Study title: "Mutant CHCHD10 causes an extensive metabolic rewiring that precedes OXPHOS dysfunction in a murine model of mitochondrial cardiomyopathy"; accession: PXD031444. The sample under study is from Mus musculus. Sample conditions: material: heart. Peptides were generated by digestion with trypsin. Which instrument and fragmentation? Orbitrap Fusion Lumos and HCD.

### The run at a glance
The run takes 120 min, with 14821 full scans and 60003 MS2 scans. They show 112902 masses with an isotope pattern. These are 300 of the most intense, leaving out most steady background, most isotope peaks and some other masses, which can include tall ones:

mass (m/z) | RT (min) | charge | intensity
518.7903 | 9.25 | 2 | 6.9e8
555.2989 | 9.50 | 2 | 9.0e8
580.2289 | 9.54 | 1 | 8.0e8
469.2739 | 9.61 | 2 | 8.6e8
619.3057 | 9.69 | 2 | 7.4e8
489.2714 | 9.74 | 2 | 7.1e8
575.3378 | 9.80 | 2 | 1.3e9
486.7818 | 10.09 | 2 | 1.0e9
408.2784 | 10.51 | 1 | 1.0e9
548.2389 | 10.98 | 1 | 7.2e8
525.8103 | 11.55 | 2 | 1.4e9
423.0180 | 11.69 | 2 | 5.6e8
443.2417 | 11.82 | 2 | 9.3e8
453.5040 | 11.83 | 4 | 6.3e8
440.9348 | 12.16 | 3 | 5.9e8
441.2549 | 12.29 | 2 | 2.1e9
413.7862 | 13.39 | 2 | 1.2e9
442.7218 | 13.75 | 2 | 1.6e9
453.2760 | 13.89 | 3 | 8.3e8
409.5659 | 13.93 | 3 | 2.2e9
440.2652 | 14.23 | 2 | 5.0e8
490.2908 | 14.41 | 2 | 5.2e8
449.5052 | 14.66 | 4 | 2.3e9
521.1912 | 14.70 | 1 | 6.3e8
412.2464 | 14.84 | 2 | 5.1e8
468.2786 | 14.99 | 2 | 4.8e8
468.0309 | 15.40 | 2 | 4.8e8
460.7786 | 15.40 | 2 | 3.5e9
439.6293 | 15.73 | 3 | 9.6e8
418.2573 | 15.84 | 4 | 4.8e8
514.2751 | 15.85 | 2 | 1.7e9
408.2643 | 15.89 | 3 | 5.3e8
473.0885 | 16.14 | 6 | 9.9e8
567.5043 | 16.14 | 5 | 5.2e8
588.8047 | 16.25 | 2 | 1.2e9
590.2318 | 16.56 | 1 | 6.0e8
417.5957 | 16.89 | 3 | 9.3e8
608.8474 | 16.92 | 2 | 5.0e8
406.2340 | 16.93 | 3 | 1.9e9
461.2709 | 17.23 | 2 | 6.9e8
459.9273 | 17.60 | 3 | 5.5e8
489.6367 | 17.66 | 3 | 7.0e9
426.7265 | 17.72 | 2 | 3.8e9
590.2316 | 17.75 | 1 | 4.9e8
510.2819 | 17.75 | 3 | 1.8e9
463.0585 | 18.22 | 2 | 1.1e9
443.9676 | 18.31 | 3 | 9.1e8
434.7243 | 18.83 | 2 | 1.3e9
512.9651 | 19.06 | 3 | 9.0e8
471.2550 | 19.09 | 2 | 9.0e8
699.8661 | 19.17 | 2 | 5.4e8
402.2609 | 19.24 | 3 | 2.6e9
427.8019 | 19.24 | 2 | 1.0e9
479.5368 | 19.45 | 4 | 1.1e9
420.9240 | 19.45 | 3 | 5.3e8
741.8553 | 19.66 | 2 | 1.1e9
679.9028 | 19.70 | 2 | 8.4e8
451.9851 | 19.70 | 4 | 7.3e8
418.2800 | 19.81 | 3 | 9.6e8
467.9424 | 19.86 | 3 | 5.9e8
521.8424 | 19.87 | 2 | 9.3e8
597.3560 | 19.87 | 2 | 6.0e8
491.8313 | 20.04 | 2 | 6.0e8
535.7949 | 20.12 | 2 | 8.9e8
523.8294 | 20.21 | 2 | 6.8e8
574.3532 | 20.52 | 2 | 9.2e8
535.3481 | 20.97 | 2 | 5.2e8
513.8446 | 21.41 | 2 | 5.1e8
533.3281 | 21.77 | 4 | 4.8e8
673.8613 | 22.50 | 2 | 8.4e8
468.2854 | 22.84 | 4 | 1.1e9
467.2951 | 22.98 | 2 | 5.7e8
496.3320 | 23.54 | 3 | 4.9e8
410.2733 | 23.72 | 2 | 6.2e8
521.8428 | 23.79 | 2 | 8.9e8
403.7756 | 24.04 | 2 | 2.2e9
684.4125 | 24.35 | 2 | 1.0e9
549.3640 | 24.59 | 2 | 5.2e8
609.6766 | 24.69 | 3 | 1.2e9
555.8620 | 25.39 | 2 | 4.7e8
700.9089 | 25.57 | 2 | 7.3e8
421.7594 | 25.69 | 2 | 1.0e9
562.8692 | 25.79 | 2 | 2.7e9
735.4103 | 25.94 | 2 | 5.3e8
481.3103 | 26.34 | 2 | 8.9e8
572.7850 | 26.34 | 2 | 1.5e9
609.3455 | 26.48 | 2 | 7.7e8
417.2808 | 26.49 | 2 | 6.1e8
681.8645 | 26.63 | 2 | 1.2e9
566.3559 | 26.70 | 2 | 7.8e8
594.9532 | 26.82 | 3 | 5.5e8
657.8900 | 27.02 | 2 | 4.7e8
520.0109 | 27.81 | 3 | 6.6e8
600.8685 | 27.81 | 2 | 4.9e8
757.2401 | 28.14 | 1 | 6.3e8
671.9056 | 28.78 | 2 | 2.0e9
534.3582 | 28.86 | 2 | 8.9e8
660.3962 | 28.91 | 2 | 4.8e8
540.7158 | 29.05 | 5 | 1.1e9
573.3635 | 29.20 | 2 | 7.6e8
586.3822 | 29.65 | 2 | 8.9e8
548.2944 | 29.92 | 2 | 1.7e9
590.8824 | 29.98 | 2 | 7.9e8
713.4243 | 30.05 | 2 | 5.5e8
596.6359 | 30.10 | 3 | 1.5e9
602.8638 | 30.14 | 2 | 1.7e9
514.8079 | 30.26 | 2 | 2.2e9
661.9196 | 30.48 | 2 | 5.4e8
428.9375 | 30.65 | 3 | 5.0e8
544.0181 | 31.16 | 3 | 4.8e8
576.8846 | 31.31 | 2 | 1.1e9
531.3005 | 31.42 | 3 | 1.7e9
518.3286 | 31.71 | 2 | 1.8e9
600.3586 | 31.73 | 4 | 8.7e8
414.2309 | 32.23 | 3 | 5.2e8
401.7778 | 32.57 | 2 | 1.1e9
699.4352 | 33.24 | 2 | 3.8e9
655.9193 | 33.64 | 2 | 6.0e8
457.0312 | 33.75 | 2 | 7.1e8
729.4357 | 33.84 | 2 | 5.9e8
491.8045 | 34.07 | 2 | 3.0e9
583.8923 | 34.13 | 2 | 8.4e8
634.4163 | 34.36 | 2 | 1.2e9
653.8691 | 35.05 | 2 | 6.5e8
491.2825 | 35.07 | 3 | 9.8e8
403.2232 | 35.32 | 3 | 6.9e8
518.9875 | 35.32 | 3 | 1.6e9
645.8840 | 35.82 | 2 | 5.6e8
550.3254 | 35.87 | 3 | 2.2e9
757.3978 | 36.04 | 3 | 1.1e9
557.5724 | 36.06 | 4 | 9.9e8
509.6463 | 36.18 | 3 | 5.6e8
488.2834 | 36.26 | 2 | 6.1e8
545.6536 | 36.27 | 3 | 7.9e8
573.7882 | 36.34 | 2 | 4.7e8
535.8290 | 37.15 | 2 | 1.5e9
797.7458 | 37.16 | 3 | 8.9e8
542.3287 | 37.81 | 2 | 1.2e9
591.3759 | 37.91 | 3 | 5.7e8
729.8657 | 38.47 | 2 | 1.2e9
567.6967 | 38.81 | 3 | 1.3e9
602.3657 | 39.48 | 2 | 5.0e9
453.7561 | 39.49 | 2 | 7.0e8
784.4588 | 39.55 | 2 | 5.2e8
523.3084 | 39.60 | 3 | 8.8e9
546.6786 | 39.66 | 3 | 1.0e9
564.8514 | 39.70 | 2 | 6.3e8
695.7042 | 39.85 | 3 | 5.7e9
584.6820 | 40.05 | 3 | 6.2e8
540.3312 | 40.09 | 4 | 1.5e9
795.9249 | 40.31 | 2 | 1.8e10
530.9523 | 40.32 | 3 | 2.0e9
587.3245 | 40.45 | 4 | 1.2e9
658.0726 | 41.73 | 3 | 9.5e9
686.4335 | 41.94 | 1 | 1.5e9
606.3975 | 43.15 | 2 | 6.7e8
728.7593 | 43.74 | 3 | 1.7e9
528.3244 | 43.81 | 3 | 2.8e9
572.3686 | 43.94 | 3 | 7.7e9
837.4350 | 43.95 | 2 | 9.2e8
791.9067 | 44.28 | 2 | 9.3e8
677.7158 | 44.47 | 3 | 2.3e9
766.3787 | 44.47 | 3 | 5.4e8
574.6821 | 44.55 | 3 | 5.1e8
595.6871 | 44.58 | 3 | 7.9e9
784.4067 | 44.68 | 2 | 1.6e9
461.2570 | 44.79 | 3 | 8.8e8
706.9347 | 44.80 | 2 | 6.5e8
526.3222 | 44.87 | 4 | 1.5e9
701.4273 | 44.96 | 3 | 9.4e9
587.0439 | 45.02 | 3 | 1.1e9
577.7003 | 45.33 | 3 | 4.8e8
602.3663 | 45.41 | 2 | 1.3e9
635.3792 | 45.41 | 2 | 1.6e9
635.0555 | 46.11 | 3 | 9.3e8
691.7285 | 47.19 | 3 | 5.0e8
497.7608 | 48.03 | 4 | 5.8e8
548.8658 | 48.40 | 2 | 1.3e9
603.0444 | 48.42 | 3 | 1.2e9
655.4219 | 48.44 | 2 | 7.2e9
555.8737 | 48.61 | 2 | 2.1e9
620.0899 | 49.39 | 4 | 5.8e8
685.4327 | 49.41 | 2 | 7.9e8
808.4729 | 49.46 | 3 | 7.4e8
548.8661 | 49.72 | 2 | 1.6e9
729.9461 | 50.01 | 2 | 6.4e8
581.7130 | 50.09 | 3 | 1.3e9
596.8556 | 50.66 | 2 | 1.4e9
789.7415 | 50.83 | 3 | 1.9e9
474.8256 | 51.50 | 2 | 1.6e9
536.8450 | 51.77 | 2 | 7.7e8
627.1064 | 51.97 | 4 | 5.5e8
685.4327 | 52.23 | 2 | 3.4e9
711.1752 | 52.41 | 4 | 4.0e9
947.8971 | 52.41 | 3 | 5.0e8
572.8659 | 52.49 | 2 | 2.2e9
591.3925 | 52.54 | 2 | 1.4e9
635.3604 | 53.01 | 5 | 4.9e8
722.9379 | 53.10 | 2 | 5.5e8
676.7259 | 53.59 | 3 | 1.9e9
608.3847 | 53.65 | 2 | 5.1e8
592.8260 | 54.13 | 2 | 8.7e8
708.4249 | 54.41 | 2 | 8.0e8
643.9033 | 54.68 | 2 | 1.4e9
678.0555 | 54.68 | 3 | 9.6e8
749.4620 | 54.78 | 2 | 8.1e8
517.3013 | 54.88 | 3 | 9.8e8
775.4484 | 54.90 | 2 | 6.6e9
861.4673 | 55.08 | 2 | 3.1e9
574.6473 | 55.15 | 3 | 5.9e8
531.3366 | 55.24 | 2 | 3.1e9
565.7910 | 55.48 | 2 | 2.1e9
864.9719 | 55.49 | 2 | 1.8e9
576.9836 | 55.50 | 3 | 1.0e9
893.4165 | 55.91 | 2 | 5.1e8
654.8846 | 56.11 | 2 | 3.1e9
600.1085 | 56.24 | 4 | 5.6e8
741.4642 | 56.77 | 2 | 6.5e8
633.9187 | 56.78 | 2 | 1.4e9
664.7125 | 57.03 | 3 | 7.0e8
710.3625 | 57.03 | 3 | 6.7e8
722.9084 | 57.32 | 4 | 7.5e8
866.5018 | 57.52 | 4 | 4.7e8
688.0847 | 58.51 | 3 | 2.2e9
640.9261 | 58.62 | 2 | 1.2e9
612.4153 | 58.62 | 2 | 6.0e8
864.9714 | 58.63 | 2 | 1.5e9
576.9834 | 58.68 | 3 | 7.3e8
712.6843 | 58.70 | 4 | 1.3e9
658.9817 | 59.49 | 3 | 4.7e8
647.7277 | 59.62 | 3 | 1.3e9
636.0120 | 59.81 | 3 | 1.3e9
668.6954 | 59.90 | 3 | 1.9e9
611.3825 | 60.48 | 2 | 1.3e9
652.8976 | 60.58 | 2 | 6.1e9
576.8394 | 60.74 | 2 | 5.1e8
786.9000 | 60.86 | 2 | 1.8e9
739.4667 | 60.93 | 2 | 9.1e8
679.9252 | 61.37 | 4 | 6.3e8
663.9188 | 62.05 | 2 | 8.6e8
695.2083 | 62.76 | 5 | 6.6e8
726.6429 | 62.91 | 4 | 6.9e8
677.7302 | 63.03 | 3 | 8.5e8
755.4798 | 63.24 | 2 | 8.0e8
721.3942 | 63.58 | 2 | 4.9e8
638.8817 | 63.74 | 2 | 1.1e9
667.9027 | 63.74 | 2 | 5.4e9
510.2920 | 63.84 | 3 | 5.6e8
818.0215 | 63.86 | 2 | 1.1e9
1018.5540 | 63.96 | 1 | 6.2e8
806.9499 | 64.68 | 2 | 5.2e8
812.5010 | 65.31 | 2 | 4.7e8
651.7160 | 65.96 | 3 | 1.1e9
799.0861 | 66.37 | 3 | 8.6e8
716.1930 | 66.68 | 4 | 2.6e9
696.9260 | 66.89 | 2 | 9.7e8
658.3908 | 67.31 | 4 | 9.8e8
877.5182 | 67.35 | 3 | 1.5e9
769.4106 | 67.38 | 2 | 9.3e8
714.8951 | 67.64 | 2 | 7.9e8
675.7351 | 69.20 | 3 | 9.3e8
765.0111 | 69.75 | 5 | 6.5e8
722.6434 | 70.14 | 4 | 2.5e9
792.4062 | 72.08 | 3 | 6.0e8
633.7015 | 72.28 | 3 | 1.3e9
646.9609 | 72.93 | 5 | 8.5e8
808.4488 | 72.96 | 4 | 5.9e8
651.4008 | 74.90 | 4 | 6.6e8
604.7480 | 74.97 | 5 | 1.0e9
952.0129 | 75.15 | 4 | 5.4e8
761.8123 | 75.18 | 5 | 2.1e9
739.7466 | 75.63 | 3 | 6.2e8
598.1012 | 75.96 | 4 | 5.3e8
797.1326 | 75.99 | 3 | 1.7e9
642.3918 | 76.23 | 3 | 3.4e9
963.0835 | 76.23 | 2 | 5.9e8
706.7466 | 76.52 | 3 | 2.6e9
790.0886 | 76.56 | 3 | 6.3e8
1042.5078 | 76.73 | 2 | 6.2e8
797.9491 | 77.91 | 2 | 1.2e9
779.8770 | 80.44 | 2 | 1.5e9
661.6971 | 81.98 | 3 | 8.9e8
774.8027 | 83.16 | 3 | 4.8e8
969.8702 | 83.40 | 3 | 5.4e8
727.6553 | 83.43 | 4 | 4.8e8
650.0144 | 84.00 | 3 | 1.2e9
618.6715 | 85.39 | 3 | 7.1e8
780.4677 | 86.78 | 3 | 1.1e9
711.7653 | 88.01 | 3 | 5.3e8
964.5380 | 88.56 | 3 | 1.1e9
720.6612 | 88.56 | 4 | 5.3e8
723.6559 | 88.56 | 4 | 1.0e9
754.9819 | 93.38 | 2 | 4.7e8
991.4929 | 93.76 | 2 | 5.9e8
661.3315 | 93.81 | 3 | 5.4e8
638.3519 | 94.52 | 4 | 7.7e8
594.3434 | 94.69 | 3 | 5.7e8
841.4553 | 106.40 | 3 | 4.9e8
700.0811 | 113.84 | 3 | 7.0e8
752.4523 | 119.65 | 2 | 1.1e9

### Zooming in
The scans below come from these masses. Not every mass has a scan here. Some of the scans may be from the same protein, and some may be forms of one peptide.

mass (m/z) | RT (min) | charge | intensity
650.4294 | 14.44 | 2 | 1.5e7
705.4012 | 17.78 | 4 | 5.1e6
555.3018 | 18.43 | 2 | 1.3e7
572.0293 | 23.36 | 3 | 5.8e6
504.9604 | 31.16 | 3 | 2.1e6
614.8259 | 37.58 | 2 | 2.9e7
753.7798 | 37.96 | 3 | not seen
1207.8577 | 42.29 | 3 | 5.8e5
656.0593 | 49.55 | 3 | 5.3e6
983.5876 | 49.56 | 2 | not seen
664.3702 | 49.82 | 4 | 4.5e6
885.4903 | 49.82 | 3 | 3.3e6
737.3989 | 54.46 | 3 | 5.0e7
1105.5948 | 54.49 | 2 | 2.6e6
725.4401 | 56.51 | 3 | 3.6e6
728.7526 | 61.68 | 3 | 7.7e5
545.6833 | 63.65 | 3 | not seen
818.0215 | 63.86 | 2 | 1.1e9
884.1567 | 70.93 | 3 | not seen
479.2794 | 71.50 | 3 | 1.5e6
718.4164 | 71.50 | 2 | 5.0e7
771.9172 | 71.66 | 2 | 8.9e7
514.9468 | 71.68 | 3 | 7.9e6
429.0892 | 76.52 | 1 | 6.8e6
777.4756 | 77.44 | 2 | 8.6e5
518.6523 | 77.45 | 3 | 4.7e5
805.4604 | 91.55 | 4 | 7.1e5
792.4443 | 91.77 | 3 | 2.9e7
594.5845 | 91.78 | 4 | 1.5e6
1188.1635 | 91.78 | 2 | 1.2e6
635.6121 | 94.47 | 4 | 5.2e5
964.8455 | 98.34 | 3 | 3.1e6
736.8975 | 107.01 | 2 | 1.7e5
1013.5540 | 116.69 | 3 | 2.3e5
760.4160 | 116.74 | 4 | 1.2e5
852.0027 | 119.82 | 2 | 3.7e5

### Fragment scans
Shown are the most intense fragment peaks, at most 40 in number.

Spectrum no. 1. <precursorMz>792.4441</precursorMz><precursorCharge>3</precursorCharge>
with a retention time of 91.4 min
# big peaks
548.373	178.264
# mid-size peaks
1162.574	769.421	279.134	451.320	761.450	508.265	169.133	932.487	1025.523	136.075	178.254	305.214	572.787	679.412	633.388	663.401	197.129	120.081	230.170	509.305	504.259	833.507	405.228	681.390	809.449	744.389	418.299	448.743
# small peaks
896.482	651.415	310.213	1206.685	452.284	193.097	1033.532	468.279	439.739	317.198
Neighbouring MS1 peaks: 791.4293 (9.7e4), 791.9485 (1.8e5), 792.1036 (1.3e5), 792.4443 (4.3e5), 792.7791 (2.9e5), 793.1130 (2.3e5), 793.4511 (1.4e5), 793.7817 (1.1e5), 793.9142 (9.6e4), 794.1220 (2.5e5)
Peak labels: imm(F) at 120.081 | imm(Y) at 136.075 | int PV-CO at 169.133 | int PV at 197.129 | cleaved tag at 305.214 | int PVI at 310.213 | y1 at 451.320 | b1 at 452.284 | b2 at 509.305 | y2 at 548.373 | y3 at 663.401 | b4 at 769.421 | y5 at 833.507 | b5 at 932.487 | b6 at 1033.532 | b7 at 1162.574
ID: (+304.21)-FGPYYTEPVIAGLDPK(+304.21), probability 0.99

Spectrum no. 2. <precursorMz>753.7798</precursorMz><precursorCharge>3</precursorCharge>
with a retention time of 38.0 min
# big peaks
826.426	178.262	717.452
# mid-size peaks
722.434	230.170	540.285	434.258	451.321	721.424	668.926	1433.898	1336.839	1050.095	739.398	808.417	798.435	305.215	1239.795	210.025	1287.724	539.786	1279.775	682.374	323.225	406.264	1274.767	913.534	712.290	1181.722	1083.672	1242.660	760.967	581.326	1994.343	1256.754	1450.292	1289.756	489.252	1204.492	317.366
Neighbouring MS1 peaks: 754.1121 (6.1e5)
Peak labels: cleaved tag at 305.215 | a1 at 406.264 | b1 at 434.258 | y1 at 451.321 | b2 at 581.326 | y7²⁺ at 668.926 | b3 at 682.374 | y8²⁺ at 717.452 | b4 at 739.398 | y9²⁺ at 760.967 | a5 at 798.435 | b5-H2O at 808.417 | b5 at 826.426 | y12²⁺ at 913.534 | y6 at 1239.795 | y7 at 1336.839 | y8 at 1433.898
ID: (+304.21)-EFTGSPPPSATK(+304.21)K(+304.21), probability 0.99

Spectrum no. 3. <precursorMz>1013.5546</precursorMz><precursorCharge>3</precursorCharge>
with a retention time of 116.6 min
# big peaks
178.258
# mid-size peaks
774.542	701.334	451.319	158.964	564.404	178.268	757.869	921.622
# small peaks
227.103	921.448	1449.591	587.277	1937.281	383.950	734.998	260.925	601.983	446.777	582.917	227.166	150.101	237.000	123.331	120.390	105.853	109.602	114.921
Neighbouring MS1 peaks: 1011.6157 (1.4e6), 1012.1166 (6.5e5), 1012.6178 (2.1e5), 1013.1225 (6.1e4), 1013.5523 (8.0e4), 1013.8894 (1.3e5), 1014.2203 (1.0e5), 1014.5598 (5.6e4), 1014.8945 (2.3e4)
Peak labels: y1 at 451.319 | y2 at 564.404 | b7²⁺ at 587.277 | b9²⁺ at 701.334 | b10²⁺ at 757.869 | y4 at 774.542 | b13²⁺ at 921.448
ID: (+304.21)-RFGYDDDLDLTPEYLFPLLK(+304.21), probability 0.90

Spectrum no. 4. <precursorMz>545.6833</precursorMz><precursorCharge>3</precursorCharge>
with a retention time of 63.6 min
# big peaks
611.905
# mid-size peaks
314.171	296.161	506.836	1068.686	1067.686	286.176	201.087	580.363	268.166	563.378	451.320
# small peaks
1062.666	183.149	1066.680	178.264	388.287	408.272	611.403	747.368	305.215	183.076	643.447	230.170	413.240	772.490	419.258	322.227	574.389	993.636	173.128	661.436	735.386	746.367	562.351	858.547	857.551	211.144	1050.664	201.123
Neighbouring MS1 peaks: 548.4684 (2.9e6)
Peak labels: int SL-CO at 173.128 | b2-H2O at 183.076 | int PL-CO at 183.149 | b2 at 201.087 | int SL at 201.123 | int PL at 211.144 | a3 at 286.176 | b3-H2O at 296.161 | cleaved tag at 305.215 | b3 at 314.171 | b4 at 413.240 | y1 at 451.320 | y3²⁺ at 506.836 | y2-H2O at 562.351 | y4²⁺ at 563.378 | y2 at 580.363 | y5²⁺ at 611.905 | int PLK(+304.21) at 643.447 | y6²⁺ at 661.436 | int PLK(+304.21)E at 772.490
ID: (+42.01)-ASLVPLK(+304.21)EK(+304.21), probability 0.99

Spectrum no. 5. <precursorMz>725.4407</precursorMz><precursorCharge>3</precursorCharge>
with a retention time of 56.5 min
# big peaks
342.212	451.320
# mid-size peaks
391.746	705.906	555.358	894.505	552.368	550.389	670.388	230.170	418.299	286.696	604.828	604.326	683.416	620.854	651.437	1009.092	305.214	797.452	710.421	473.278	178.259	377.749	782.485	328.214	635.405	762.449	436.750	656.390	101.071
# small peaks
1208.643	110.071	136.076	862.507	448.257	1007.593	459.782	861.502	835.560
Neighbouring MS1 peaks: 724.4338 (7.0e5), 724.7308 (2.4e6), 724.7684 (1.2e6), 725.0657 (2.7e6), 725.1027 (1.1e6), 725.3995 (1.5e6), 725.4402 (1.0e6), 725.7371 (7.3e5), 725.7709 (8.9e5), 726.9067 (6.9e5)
Peak labels: imm(Q) at 101.071 | cleaved tag at 305.214 | b5²⁺ at 436.750 | y1 at 451.320 | y2 at 552.368 | b9²⁺ at 620.854 | y3 at 651.437 | b10²⁺ at 670.388 | b11²⁺ at 705.906 | b12²⁺ at 762.449 | y5 at 835.560 | b14²⁺ at 862.507
ID: (+304.21)-ARPQDLGPTVAIVTK(+304.21), probability 0.90

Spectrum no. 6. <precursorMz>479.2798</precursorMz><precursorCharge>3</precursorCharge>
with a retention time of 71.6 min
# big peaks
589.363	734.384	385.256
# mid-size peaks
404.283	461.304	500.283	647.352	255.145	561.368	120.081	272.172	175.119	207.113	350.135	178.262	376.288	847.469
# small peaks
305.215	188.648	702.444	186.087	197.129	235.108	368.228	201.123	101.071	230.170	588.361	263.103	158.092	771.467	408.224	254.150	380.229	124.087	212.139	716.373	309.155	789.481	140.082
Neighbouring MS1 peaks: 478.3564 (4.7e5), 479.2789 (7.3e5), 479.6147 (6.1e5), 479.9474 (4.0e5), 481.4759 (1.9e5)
Peak labels: imm(Q) at 101.071 | imm(F) at 120.081 | y1-NH3 at 158.092 | y1 at 175.119 | int GQ at 186.087 | int IS at 201.123 | int SF-CO at 207.113 | int SF at 235.108 | y2-NH3 at 255.145 | int FD at 263.103 | y2 at 272.172 | cleaved tag at 305.215 | int SFD at 350.135 | y3-NH3 at 368.228 | a1 at 376.288 | y3 at 385.256 | b1 at 404.283 | b2 at 461.304 | y4 at 500.283 | a3 at 561.368 | b3 at 589.363 | y5 at 647.352 | b4 at 702.444 | y6-H2O at 716.373 | y6 at 734.384 | b5-H2O at 771.467 | b5 at 789.481 | y7 at 847.469
ID: (+304.21)-VGQISFDLPR, probability 0.99

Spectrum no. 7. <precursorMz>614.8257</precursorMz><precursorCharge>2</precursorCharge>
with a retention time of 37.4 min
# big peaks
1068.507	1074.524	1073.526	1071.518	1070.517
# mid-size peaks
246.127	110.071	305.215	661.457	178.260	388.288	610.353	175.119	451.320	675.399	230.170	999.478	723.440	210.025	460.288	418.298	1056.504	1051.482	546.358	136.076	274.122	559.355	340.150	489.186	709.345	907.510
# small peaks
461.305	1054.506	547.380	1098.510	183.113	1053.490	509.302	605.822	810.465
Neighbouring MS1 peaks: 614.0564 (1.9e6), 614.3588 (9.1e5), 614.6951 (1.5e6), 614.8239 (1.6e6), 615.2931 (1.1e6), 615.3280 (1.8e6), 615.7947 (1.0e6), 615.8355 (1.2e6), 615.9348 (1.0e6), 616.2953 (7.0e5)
Peak labels: y1 at 175.119 | cleaved tag at 305.215 | y4-NH3 at 489.186 | b2 at 509.302 | precursor-H2O²⁺ at 605.822 | b3 at 610.353 | b4 at 723.440
ID: (+304.21)-GFTIC(+57.02)GNR, probability 0.90

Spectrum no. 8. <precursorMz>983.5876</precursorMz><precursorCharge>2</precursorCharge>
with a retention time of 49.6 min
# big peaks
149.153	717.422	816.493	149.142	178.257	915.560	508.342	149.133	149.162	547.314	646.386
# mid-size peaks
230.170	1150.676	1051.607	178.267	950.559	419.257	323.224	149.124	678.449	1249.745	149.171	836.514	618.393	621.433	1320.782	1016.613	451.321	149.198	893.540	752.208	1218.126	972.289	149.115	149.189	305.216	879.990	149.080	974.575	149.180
Peak labels: cleaved tag at 305.216 | b1 at 419.257 | y1 at 451.321 | y2 at 508.342 | b2 at 547.314 | a3 at 618.393 | b3 at 646.386 | y4 at 678.449 | b4 at 717.422 | b5 at 816.493 | y6 at 836.514 | y7 at 893.540 | b6 at 915.560 | y8 at 950.559 | precursor-H2O²⁺ at 974.575 | b7 at 1016.613 | y9 at 1051.607 | y10 at 1150.676 | y11 at 1249.745 | y12 at 1320.782
ID: (+304.21)-NQVAVVTGGGTGIGK(+304.21), probability 0.99

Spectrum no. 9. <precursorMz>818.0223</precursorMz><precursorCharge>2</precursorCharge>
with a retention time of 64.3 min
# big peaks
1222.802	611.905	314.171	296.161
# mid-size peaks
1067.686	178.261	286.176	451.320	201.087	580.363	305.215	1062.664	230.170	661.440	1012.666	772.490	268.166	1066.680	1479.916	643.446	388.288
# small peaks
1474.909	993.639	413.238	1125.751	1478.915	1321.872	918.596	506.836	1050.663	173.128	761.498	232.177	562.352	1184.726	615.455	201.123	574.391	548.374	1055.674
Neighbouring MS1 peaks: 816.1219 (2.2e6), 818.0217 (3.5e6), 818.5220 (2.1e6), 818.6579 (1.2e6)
Same neutral mass as scan 4, in a different charge state. The peaks in common include scan 4's b2, b3, b4, y1, y2, y5²⁺ and y6²⁺.
Peak labels: int SL-CO at 173.128 | b2 at 201.087 | int SL at 201.123 | a3 at 286.176 | b3-H2O at 296.161 | cleaved tag at 305.215 | b3 at 314.171 | b4 at 413.238 | y1 at 451.320 | y2-H2O at 562.352 | y2 at 580.363 | y5²⁺ at 611.905 | int PLK(+304.21) at 643.446 | y6²⁺ at 661.440 | y8²⁺ at 761.498 | int PLK(+304.21)E at 772.490 | y3 at 1012.666 | b7 at 1055.674 | y4 at 1125.751 | b8 at 1184.726 | y5 at 1222.802 | y6 at 1321.872
ID: (+42.01)-ASLVPLK(+304.21)EK(+304.21), probability 0.99

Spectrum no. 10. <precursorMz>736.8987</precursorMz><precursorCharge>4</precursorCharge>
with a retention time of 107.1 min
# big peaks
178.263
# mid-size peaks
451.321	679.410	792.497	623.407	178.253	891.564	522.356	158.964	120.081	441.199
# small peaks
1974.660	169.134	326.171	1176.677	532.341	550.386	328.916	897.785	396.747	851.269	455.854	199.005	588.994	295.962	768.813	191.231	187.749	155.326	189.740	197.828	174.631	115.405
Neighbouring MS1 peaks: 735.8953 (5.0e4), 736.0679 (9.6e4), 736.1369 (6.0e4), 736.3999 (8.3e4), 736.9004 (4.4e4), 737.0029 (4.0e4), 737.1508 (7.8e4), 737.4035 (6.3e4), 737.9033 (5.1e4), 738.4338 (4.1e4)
Peak labels: imm(F) at 120.081 | int PVE at 326.171 | int PVED at 441.199 | y1 at 451.321 | y2 at 522.356 | b2 at 532.341 | y3 at 623.407 | b3 at 679.410 | b4 at 792.497 | b5 at 891.564 | y8 at 1176.677
ID: (+304.21)-INFLVNN(+0.98)GGGQFMAPVEDITAK(+304.21), probability 0.75; alternatively (+304.21)-INFLVN(+0.98)NGGGQFMAPVEDITAK(+304.21), probability 0.10

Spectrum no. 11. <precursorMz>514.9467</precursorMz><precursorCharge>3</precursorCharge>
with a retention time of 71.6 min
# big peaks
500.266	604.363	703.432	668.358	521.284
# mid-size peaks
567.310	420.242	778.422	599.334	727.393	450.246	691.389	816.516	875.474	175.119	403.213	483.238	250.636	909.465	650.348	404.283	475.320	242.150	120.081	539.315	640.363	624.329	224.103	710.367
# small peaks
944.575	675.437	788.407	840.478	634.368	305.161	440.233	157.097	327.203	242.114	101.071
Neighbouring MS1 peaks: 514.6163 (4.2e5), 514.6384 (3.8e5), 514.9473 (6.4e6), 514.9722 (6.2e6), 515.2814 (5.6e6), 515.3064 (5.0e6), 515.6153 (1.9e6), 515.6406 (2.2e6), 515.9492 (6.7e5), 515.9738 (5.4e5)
Peak labels: imm(F) at 120.081 | y1 at 175.119 | int PSG-H2O at 224.103 | int PSG at 242.114 | int GIA at 242.150 | y2-NH3 at 305.161 | b1 at 420.242 | y4 at 450.246 | y5 at 521.284 | a2 at 539.315 | b2 at 567.310 | y6 at 634.368 | a3 at 640.363 | b3-H2O at 650.348 | b3 at 668.358 | y7 at 691.389 | y8 at 778.422 | y9 at 875.474 | b6 at 909.465
ID: (+304.21)-DFTPSGIAGAFR, probability 0.99
Looks chimeric with: (+304.21)-VAEVLQVPPMR [z=3] - y3 at 403.213 | b2 at 475.320 | y4 at 500.266 | y5 at 599.334 | b3 at 604.363 | b4 at 703.432 | y6 at 727.393 | b5 at 816.516 | y7 at 840.478 | b6 at 944.575

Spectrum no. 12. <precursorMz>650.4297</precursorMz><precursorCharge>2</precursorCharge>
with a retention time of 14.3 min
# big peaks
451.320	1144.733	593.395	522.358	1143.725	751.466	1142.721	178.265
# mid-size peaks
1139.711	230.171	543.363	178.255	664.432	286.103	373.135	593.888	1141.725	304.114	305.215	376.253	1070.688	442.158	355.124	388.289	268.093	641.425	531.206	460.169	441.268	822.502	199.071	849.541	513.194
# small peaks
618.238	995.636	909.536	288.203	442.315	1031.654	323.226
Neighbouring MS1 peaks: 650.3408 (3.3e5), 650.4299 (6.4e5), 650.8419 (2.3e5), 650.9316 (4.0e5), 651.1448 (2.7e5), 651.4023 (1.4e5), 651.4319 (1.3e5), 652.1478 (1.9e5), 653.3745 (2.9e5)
Peak labels: none made
ID: no peptide assigned

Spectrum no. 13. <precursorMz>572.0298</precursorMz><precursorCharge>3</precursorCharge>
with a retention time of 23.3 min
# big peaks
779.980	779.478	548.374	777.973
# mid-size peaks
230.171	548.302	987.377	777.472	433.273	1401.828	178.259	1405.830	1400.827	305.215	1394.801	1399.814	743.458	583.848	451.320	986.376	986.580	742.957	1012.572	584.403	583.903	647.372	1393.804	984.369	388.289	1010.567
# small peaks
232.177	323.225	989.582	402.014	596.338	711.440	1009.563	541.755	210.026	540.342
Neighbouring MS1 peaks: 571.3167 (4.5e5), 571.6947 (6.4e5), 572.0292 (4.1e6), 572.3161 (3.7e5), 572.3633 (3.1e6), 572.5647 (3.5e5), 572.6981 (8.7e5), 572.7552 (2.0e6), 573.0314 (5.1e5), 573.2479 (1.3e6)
Peak labels: cleaved tag at 305.215 | b1 at 433.273 | y1 at 451.320 | b2 at 548.302 | y2 at 548.374 | b5²⁺ at 583.848 | b3 at 647.372
ID: (+304.21)-QDVSK(+304.21)PK(+304.21), probability 0.99

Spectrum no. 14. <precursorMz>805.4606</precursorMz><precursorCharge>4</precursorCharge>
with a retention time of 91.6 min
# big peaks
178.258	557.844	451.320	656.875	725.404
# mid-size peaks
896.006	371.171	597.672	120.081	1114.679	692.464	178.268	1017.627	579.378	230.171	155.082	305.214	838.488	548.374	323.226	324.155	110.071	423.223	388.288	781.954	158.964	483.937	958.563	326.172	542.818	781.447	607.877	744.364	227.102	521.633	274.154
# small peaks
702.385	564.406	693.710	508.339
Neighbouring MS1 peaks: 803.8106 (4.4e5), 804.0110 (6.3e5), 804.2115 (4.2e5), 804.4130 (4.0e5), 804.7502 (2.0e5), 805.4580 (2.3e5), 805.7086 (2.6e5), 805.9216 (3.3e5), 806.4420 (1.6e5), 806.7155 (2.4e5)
Peak labels: imm(H) at 110.071 | int PE at 227.102 | cleaved tag at 305.214 | int PPE at 324.155 | int PEV at 326.172 | int PPEV at 423.223 | y1 at 451.320 | b7³⁺ at 483.937 | b8³⁺ at 521.633 | b4²⁺ at 542.818 | y7²⁺ at 557.844 | y2 at 579.378 | b10³⁺ at 597.672 | b6²⁺ at 656.875 | y3 at 692.464 | b12³⁺ at 702.385 | b7²⁺ at 725.404 | b8²⁺ at 781.954 | b9²⁺ at 838.488 | b10²⁺ at 896.006 | y6 at 1017.627 | y7 at 1114.679
ID: (+304.21)-K(+304.21)TMDIDHILDWQPPEVIQK(+304.21), probability 0.99

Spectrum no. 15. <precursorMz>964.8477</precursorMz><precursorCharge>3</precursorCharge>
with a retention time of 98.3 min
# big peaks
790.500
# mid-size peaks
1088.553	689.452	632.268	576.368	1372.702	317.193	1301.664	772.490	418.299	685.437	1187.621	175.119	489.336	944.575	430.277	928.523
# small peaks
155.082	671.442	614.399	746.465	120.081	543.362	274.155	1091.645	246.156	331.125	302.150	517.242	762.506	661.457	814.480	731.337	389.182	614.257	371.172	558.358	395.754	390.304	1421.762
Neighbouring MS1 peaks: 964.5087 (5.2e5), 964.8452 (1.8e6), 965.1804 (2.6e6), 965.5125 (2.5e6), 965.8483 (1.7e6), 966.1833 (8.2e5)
Peak labels: imm(F) at 120.081 | int PG at 155.082 | y1 at 175.119 | y2 at 246.156 | int PGF at 302.150 | y3 at 317.193 | int SGAD at 331.125 | int PGFS at 389.182 | a1 at 390.304 | b1 at 418.299 | y4 at 430.277 | b2 at 489.336 | int PGFSGA at 517.242 | y5 at 543.362 | b3-H2O at 558.358 | b3 at 576.368 | y6 at 614.399 | a4 at 661.457 | b4-H2O at 671.442 | y7 at 685.437 | b4 at 689.452 | a5 at 762.506 | b5-H2O at 772.490 | b5 at 790.500 | y8 at 814.480 | y9 at 928.523 | b7 at 944.575 | y10 at 1088.553 | b8 at 1091.645 | y11 at 1187.621 | y12 at 1301.664 | y13 at 1372.702 | b12 at 1421.762
ID: (+304.21)-LASLTPGFSGADVANVC(+57.02)NEAALIAAR, probability 0.99

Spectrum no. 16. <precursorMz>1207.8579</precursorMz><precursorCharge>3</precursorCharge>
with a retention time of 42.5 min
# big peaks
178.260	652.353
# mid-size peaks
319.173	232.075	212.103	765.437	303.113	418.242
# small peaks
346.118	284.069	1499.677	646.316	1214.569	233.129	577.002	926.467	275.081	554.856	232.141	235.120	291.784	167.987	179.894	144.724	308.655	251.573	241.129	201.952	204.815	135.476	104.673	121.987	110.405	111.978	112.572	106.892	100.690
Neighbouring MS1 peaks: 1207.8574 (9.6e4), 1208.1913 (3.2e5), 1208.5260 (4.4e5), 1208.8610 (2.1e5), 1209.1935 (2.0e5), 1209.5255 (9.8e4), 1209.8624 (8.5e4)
Peak labels: none made
ID: no reliable match

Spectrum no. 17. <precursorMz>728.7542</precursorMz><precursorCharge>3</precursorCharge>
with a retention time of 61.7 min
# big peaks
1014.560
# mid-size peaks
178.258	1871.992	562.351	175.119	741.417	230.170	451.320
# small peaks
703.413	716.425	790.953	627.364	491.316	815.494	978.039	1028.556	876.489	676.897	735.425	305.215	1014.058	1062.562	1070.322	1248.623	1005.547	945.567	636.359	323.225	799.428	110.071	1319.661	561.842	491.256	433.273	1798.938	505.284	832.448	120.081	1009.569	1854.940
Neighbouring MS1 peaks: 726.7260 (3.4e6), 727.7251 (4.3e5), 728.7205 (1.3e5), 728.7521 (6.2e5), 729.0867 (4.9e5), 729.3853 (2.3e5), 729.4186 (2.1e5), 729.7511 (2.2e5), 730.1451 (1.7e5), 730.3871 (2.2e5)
Peak labels: y1 at 175.119 | cleaved tag at 305.215 | b1 at 433.273 | y4 at 491.256 | b5²⁺ at 561.842 | b6²⁺ at 627.364 | b7²⁺ at 676.897 | y6 at 703.413 | b8²⁺ at 741.417 | b9²⁺ at 790.953 | y7 at 832.448 | y13²⁺ at 876.489 | y9 at 1062.562 | y11 at 1248.623 | y12 at 1319.661
ID: (+304.21)-QK(+304.21)AGEMVEVLTSQR, probability 0.90

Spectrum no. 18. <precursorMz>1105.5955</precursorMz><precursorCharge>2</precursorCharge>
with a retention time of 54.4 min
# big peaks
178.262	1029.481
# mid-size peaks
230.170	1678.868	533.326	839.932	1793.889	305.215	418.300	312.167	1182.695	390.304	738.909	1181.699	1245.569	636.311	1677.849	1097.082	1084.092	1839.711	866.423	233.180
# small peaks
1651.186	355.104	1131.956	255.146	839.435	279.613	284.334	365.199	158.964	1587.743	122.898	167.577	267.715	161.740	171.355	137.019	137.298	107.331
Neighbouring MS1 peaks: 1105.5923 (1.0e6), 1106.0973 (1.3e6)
Peak labels: y2-NH3 at 255.146 | cleaved tag at 305.215 | y3-NH3 at 312.167 | a1 at 390.304 | b1 at 418.300 | b2 at 533.326 | y6 at 636.311 | y12²⁺ at 839.435 | y12²⁺ iso1 at 839.932 | y8 at 866.423 | y9 at 1029.481 | precursor-NH3²⁺ at 1097.082 | b5 at 1181.699 | b5 iso1 at 1182.695 | y11 at 1245.569 | y12 at 1677.849
ID: (+304.21)-IDK(+304.21)TDYMVGSYGPR, probability 0.90

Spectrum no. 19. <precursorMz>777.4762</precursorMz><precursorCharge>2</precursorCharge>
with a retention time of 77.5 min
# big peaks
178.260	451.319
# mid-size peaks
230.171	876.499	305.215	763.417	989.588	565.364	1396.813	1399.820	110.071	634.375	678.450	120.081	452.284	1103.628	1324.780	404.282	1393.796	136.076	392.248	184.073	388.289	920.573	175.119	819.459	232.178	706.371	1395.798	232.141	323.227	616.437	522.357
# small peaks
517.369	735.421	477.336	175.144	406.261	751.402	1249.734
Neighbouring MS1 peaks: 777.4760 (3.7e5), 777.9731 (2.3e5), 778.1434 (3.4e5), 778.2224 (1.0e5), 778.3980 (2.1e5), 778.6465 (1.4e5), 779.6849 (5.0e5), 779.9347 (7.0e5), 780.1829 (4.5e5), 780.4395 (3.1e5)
Peak labels: cleaved tag at 305.215 | b1 at 392.248 | y1 at 451.319 | a2 at 477.336 | y2 at 565.364 | b3 at 634.375 | y3 at 678.450 | a4 at 735.421 | b4 at 763.417 | b5 at 876.499 | y5 at 920.573 | b6 at 989.588 | b7 at 1103.628
ID: (+304.21)-SLEELLNK(+304.21), probability 0.90

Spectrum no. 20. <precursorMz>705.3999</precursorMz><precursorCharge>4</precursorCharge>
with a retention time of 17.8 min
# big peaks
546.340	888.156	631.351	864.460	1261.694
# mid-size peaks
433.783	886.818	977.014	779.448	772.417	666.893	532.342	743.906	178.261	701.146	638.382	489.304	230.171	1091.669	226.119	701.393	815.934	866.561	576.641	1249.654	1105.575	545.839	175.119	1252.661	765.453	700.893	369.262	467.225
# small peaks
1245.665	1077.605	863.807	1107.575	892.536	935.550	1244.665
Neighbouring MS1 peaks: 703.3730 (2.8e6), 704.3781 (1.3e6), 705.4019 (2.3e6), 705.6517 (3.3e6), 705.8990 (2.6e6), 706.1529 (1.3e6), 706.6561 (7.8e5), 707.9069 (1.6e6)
Peak labels: y1 at 175.119 | int PQ at 226.119 | b1²⁺ at 369.262 | b2²⁺ at 433.783 | int PQPSG at 467.225 | b4²⁺ at 546.340 | y17³⁺ at 576.641 | y12²⁺ at 631.351 | b6²⁺ at 638.382 | b7²⁺ at 666.893 | precursor-H2O⁴⁺ at 700.893 | precursor-NH3⁴⁺ at 701.146 | precursor-NH3⁴⁺ iso1 at 701.393 | y14²⁺ at 743.906 | y15²⁺ at 772.417 | b9²⁺ at 779.448 | y16²⁺ at 815.934 | y17²⁺ at 864.460 | b2 at 866.561 | y7 at 892.536 | y19²⁺ at 977.014 | y10 at 1077.605 | b4 at 1091.669 | y12-NH3 at 1244.665 | y12-NH3 iso1 at 1245.665 | y12 at 1261.694
ID: (+304.21)-K(+304.21)EPQPSGPQPSGGAGGGGGK(+304.21)R, probability 0.99

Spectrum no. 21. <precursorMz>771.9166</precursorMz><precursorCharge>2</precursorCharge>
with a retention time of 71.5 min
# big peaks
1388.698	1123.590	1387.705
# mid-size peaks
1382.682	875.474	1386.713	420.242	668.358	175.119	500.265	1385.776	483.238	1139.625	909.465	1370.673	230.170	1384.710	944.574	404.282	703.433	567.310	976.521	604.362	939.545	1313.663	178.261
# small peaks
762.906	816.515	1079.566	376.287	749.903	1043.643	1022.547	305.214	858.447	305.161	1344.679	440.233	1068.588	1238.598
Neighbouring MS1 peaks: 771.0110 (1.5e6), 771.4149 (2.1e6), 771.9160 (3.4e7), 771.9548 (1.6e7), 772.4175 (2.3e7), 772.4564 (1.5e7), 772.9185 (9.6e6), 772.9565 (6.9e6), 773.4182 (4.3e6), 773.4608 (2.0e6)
Same neutral mass as scan 11, in a different charge state and at about the same time. The peaks in common include that scan's b1, b2, b3, b6, y1 and y9.
Peak labels: y1 at 175.119 | y2-NH3 at 305.161 | cleaved tag at 305.214 | b1 at 420.242 | b2 at 567.310 | b3 at 668.358 | precursor-H2O²⁺ at 762.906 | y9-NH3 at 858.447 | y9 at 875.474 | b6 at 909.465 | y10 at 976.521 | b7 at 1022.547 | y11 at 1123.590
ID: (+304.21)-DFTPSGIAGAFR, probability 0.99
Looks chimeric with: (+304.21)-VAEVLQVPPMR [z=2] - y4 at 500.265 | b3 at 604.362 | b4 at 703.433 | b5 at 816.515 | y8 at 939.545 | b6 at 944.574 | b7 at 1043.643 | y9 at 1068.588 | y10 at 1139.625

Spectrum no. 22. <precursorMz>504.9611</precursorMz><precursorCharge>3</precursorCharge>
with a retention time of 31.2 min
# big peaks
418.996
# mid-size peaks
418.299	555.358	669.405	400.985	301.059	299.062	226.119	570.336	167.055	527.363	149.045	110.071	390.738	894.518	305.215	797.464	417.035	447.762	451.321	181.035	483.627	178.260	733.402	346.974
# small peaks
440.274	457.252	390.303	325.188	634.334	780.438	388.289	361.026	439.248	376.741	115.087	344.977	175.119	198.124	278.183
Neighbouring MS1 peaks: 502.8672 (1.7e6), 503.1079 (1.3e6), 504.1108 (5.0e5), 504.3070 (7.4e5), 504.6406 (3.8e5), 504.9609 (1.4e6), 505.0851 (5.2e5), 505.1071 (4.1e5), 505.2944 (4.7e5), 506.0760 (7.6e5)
Peak labels: imm(H) at 110.071 | y1 at 175.119 | b2²⁺ at 278.183 | cleaved tag at 305.215 | int PQV at 325.188 | a1 at 390.303 | b4²⁺ at 390.738 | b1 at 418.299 | b5²⁺ at 440.274 | y4-CH4SO at 457.252 | precursor-CH4SO³⁺ at 483.627 | a2 at 527.363 | b2 at 555.358 | y5-CH4SO at 570.336 | y5 at 634.334 | y6-CH4SO at 669.405 | y6 at 733.402 | y7-CH4SO at 797.464 | y8-CH4SO at 894.518
ID: (+304.21)-LHPQVLQAM(+15.99)R, probability 0.99

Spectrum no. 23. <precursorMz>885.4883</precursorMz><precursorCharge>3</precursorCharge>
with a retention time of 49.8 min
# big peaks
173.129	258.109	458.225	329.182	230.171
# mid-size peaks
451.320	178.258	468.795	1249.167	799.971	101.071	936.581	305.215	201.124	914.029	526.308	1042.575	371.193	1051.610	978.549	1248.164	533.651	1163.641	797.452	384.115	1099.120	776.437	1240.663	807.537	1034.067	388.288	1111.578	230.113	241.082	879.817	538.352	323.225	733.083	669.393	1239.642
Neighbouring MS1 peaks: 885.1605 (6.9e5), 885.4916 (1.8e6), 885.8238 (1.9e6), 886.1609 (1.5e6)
Peak labels: imm(Q) at 101.071 | a2 at 173.129 | b2 at 201.124 | int QE-CO at 230.113 | int QE at 258.109 | cleaved tag at 305.215 | b3 at 329.182 | int IQE at 371.193 | y1 at 451.320 | b4 at 458.225 | y5²⁺ at 468.795 | y6²⁺ at 526.308 | y8²⁺ at 799.971 | y4 at 807.537 | precursor-NH3³⁺ at 879.817 | y10²⁺ at 914.029 | y5 at 936.581 | y11²⁺ at 978.549 | y12-NH3²⁺ at 1034.067 | y12²⁺ at 1042.575 | y6 at 1051.610 | y13²⁺ at 1099.120 | y14²⁺ at 1163.641
ID: SIQEIQELDK(+304.21)DDESLRK(+304.21), probability 0.99

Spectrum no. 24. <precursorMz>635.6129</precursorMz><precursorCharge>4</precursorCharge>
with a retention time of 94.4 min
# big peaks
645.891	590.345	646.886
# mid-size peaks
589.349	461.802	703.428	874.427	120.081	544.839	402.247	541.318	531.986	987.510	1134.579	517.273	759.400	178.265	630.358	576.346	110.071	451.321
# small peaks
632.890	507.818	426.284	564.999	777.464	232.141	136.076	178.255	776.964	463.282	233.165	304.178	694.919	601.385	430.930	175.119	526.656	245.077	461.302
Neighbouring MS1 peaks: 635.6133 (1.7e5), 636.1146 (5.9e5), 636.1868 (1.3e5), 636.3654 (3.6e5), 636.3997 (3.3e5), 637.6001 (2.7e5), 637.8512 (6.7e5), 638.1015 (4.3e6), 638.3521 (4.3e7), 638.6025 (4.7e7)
Peak labels: imm(F) at 120.081 | y1 at 175.119 | y2 at 232.141 | int DE at 245.077 | y4 at 402.247 | b2²⁺ at 426.284 | b3²⁺ at 461.802 | y5 at 517.273 | b5²⁺ at 590.345 | y6 at 630.358 | b6²⁺ at 646.886 | b7-NH3²⁺ at 694.919 | b7²⁺ at 703.428 | y7 at 759.400 | b8²⁺ at 776.964 | b8²⁺ iso1 at 777.464 | y8 at 874.427 | y9 at 987.510 | y10 at 1134.579
ID: (+304.21)-K(+304.21)NAPC(+57.02)ILFIDEIDAVGR, probability 0.99

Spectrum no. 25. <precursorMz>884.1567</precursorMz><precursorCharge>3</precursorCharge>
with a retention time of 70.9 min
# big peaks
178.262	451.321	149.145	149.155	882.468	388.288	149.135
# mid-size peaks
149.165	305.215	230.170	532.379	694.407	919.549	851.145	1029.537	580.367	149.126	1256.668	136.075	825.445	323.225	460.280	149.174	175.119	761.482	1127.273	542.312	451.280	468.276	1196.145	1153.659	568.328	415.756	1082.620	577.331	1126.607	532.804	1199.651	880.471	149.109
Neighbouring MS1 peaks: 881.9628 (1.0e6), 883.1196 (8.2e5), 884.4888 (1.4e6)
Peak labels: imm(Y) at 136.075 | cleaved tag at 305.215 | b5-H2O²⁺ at 415.756 | b6-H2O²⁺ at 451.280 | y1 at 451.321 | b6²⁺ at 460.280 | b2 at 532.379 | b7-H2O²⁺ at 532.804 | b8-H2O²⁺ at 568.328 | b8²⁺ at 577.331 | y2 at 580.367 | y3 at 694.407 | b4 at 761.482 | y4 at 825.445 | y5 at 882.468 | b6 at 919.549 | y6 at 1029.537 | b7 at 1082.620 | b8 at 1153.659 | y8 at 1256.668
ID: K(+304.21)VTQSAYAQIVQFGMNEK(+304.21), probability 0.98

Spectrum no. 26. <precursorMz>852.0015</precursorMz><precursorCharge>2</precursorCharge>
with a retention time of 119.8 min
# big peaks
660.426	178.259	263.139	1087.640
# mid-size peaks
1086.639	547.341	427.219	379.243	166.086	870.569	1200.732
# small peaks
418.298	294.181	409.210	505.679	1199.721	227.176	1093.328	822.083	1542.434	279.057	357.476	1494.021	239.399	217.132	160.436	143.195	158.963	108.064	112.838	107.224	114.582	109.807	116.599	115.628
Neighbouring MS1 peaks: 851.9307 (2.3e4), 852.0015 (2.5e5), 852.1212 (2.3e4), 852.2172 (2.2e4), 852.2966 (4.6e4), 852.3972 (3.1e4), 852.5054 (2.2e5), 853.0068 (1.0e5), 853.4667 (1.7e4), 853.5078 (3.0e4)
Peak labels: y1 at 166.086 | int IL at 227.176 | y2 at 263.139 | b1 at 418.298 | int PLTD at 427.219 | b2 at 547.341 | b3 at 660.426 | b5 at 870.569 | b7 at 1086.639 | b7 iso1 at 1087.640 | b8 at 1199.721
ID: (+304.21)-LELPLTDILQPF, probability 0.99

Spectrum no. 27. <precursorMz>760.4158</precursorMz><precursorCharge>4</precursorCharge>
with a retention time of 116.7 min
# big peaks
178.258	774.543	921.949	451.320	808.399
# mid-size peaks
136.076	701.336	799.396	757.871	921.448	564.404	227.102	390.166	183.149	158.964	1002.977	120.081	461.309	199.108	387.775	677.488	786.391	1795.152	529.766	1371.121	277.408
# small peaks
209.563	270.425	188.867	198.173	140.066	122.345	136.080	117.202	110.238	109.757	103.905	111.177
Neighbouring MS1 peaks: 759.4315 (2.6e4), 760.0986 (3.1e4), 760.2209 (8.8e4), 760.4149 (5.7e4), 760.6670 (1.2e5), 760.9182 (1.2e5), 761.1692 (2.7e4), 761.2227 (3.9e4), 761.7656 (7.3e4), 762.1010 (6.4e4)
Same neutral mass as scan 3, in a different charge state and at about the same time. Recurring here: that scan's b9²⁺, b10²⁺, b13²⁺, y1, y2 and y4.
Peak labels: imm(F) at 120.081 | imm(Y) at 136.076 | int TP at 199.108 | int PE at 227.102 | y4²⁺ at 387.775 | int PEY at 390.166 | y1 at 451.320 | b6²⁺ at 529.766 | y2 at 564.404 | y3 at 677.488 | b9²⁺ at 701.336 | b10²⁺ at 757.871 | y4 at 774.543 | b11-H2O²⁺ at 799.396 | b11²⁺ at 808.399 | b13²⁺ at 921.448 | b13²⁺ iso1 at 921.949 | b14²⁺ at 1002.977
ID: (+304.21)-RFGYDDDLDLTPEYLFPLLK(+304.21), probability 0.99

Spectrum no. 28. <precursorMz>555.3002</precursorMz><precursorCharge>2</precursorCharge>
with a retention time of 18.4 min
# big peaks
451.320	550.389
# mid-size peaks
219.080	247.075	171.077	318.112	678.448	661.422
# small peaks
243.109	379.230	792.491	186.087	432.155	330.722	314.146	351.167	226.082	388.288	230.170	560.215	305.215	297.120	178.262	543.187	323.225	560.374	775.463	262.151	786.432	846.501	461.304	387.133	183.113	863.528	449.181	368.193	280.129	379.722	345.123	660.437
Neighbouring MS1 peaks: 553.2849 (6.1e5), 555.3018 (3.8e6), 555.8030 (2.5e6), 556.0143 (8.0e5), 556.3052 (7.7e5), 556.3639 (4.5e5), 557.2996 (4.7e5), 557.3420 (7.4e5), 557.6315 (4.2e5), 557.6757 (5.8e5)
Peak labels: cleaved tag at 305.215 | b3 at 318.112 | b4 at 432.155 | y1 at 451.320 | y4-H2O at 660.437 | y4-NH3 at 661.422 | y4 at 678.448 | y5-NH3 at 775.463 | y5 at 792.491
ID: (+42.01)-MGSNGLGK(+304.21), probability 0.30

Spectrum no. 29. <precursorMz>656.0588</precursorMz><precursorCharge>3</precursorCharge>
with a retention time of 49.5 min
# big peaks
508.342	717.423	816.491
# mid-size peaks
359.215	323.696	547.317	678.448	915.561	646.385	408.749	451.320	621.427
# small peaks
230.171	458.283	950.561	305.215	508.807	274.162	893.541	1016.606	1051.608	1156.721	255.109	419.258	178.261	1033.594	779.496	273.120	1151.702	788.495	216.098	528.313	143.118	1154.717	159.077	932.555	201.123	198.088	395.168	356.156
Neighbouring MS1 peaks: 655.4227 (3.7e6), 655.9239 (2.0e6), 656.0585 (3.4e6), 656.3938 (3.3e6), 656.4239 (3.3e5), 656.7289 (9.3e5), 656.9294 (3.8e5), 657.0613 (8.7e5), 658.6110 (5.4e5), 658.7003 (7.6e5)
The same neutral mass as scan 8, in a different charge state and at about the same time. The peaks in common include that scan's b6, b7, y1, y2, y4, y7, y8 and y9.
Peak labels: int TG at 159.077 | int TGG-H2O at 198.088 | int VT at 201.123 | int TGG at 216.098 | int TGGG at 273.120 | cleaved tag at 305.215 | b1 at 419.258 | y1 at 451.320 | y2 at 508.342 | b2 at 547.317 | y3 at 621.427 | b3 at 646.385 | y4 at 678.448 | b4 at 717.423 | y5 at 779.496 | a5 at 788.495 | b5 at 816.491 | y7 at 893.541 | b6 at 915.561 | y8-H2O at 932.555 | y8 at 950.561 | b7 at 1016.606 | y9-H2O at 1033.594 | y9 at 1051.608
ID: (+304.21)-NQVAVVTGGGTGIGK(+304.21), probability 0.99

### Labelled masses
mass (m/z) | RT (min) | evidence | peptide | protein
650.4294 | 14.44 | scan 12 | unlabelled | -
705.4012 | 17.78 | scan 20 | (+304.21)-K(+304.21)EPQPSGPQPSGGAGGGGGK(+304.21)R | Afg3l2
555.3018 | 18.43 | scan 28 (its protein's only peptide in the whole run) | (+42.01)-MGSNGLGK(+304.21) (only a guess) | Rasgrp3, if the peptide is right (rests on one peptide)
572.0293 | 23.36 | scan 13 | (+304.21)-QDVSK(+304.21)PK(+304.21) | Ldah
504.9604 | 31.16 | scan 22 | (+304.21)-LHPQVLQAM(+15.99)R | Ndufaf3
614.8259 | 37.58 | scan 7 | (+304.21)-GFTIC(+57.02)GNR | Ndufaf3
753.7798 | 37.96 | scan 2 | (+304.21)-EFTGSPPPSATK(+304.21)K(+304.21) | Tbc1d5
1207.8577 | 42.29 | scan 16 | unlabelled | -
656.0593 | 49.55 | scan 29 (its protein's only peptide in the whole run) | (+304.21)-NQVAVVTGGGTGIGK(+304.21) | Pecr (rests on one peptide)
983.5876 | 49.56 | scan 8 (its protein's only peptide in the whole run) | (+304.21)-NQVAVVTGGGTGIGK(+304.21) | Pecr (rests on one peptide)
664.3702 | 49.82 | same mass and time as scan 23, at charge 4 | SIQEIQELDK(+304.21)DDESLRK(+304.21) | Arhgdia
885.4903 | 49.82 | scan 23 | SIQEIQELDK(+304.21)DDESLRK(+304.21) | Arhgdia
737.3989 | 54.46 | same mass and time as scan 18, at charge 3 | (+304.21)-IDK(+304.21)TDYMVGSYGPR | Arhgdia
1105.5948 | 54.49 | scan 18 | (+304.21)-IDK(+304.21)TDYMVGSYGPR | Arhgdia
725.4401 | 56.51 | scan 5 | (+304.21)-ARPQDLGPTVAIVTK(+304.21) | Tbc1d5
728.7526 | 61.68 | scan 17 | (+304.21)-QK(+304.21)AGEMVEVLTSQR | Sec14l3
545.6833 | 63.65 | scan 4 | (+42.01)-ASLVPLK(+304.21)EK(+304.21) | Atp5mf
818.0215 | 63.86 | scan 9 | (+42.01)-ASLVPLK(+304.21)EK(+304.21) | Atp5mf
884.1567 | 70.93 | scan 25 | K(+304.21)VTQSAYAQIVQFGMNEK(+304.21) | Afg3l2
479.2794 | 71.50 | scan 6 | (+304.21)-VGQISFDLPR | Afg3l2
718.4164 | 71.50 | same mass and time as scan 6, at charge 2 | (+304.21)-VGQISFDLPR | Afg3l2
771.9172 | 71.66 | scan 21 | (+304.21)-DFTPSGIAGAFR | Atp5mf
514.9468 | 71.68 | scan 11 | (+304.21)-DFTPSGIAGAFR | Atp5mf
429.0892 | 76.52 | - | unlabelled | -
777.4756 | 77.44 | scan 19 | (+304.21)-SLEELLNK(+304.21) | Exoc2
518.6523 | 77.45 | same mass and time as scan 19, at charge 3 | (+304.21)-SLEELLNK(+304.21) | Exoc2
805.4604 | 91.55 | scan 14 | (+304.21)-K(+304.21)TMDIDHILDWQPPEVIQK(+304.21) | Sec14l3
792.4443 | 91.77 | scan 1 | (+304.21)-FGPYYTEPVIAGLDPK(+304.21) | Psmb3
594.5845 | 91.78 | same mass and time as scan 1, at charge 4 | (+304.21)-FGPYYTEPVIAGLDPK(+304.21) | Psmb3
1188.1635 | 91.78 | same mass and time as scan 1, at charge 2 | (+304.21)-FGPYYTEPVIAGLDPK(+304.21) | Psmb3
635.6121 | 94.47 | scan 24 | (+304.21)-K(+304.21)NAPC(+57.02)ILFIDEIDAVGR | Afg3l2
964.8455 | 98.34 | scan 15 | (+304.21)-LASLTPGFSGADVANVC(+57.02)NEAALIAAR | Afg3l2
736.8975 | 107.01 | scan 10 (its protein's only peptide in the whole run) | (+304.21)-INFLVNN(+0.98)GGGQFMAPVEDITAK(+304.21) (uncertain) | Pecr (rests on one peptide)
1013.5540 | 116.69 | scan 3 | (+304.21)-RFGYDDDLDLTPEYLFPLLK(+304.21) | Rhot1
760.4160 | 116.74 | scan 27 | (+304.21)-RFGYDDDLDLTPEYLFPLLK(+304.21) | Rhot1
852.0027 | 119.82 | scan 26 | (+304.21)-LELPLTDILQPF | Ldah

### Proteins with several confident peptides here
- Scans 2 and 5: 2 peptides of TBC1 domain family member 5 (Tbc1d5, Q80XQ2). These scans cover residues 286-300 and 574-586 of its 815 residues.
- Scans 4, 9, 11 and 21: 2 peptides of ATP synthase F(0) complex subunit f, mitochondrial (Atp5mf, P56135). These scans cover residues 2-10 and 28-39 of its 88 residues.
- Scans 6, 15, 20, 24 and 25: 5 peptides of Mitochondrial inner membrane m-AAA protease component AFG3L2 (Afg3l2, Q8JZQ2). These scans cover residues 97-117, 397-413, 508-533 and 651-678 of its 802 residues.
- Scans 7 and 22: 2 peptides of NADH dehydrogenase [ubiquinone] 1 alpha subcomplex assembly factor 3 (Ndufaf3, Q9JKL4). These scans cover residues 68-75 and 127-136 of its 185 residues.
- Scans 8, 10 and 29: 2 peptides of Peroxisomal trans-2-enoyl-CoA reductase (Pecr, Q99MZ7). These scans cover residues 18-32 and 101-122 of its 303 residues.
- Scans 13 and 26: 2 peptides of Lipid droplet-associated hydrolase (Ldah, Q8BVA5). These scans cover residues 38-44 and 222-233 of its 326 residues.
- Scans 14 and 17: 2 peptides of SEC14-like 3 (S. cerevisiae) (Sec14l3, Q5SQ27). These scans cover residues 64-82 and 329-342 of its 401 residues.
- Scans 18 and 23: 2 peptides of Rho GDP-dissociation inhibitor 1 (Arhgdia, Q99PT1). These scans cover residues 34-50 and 139-152 of its 204 residues.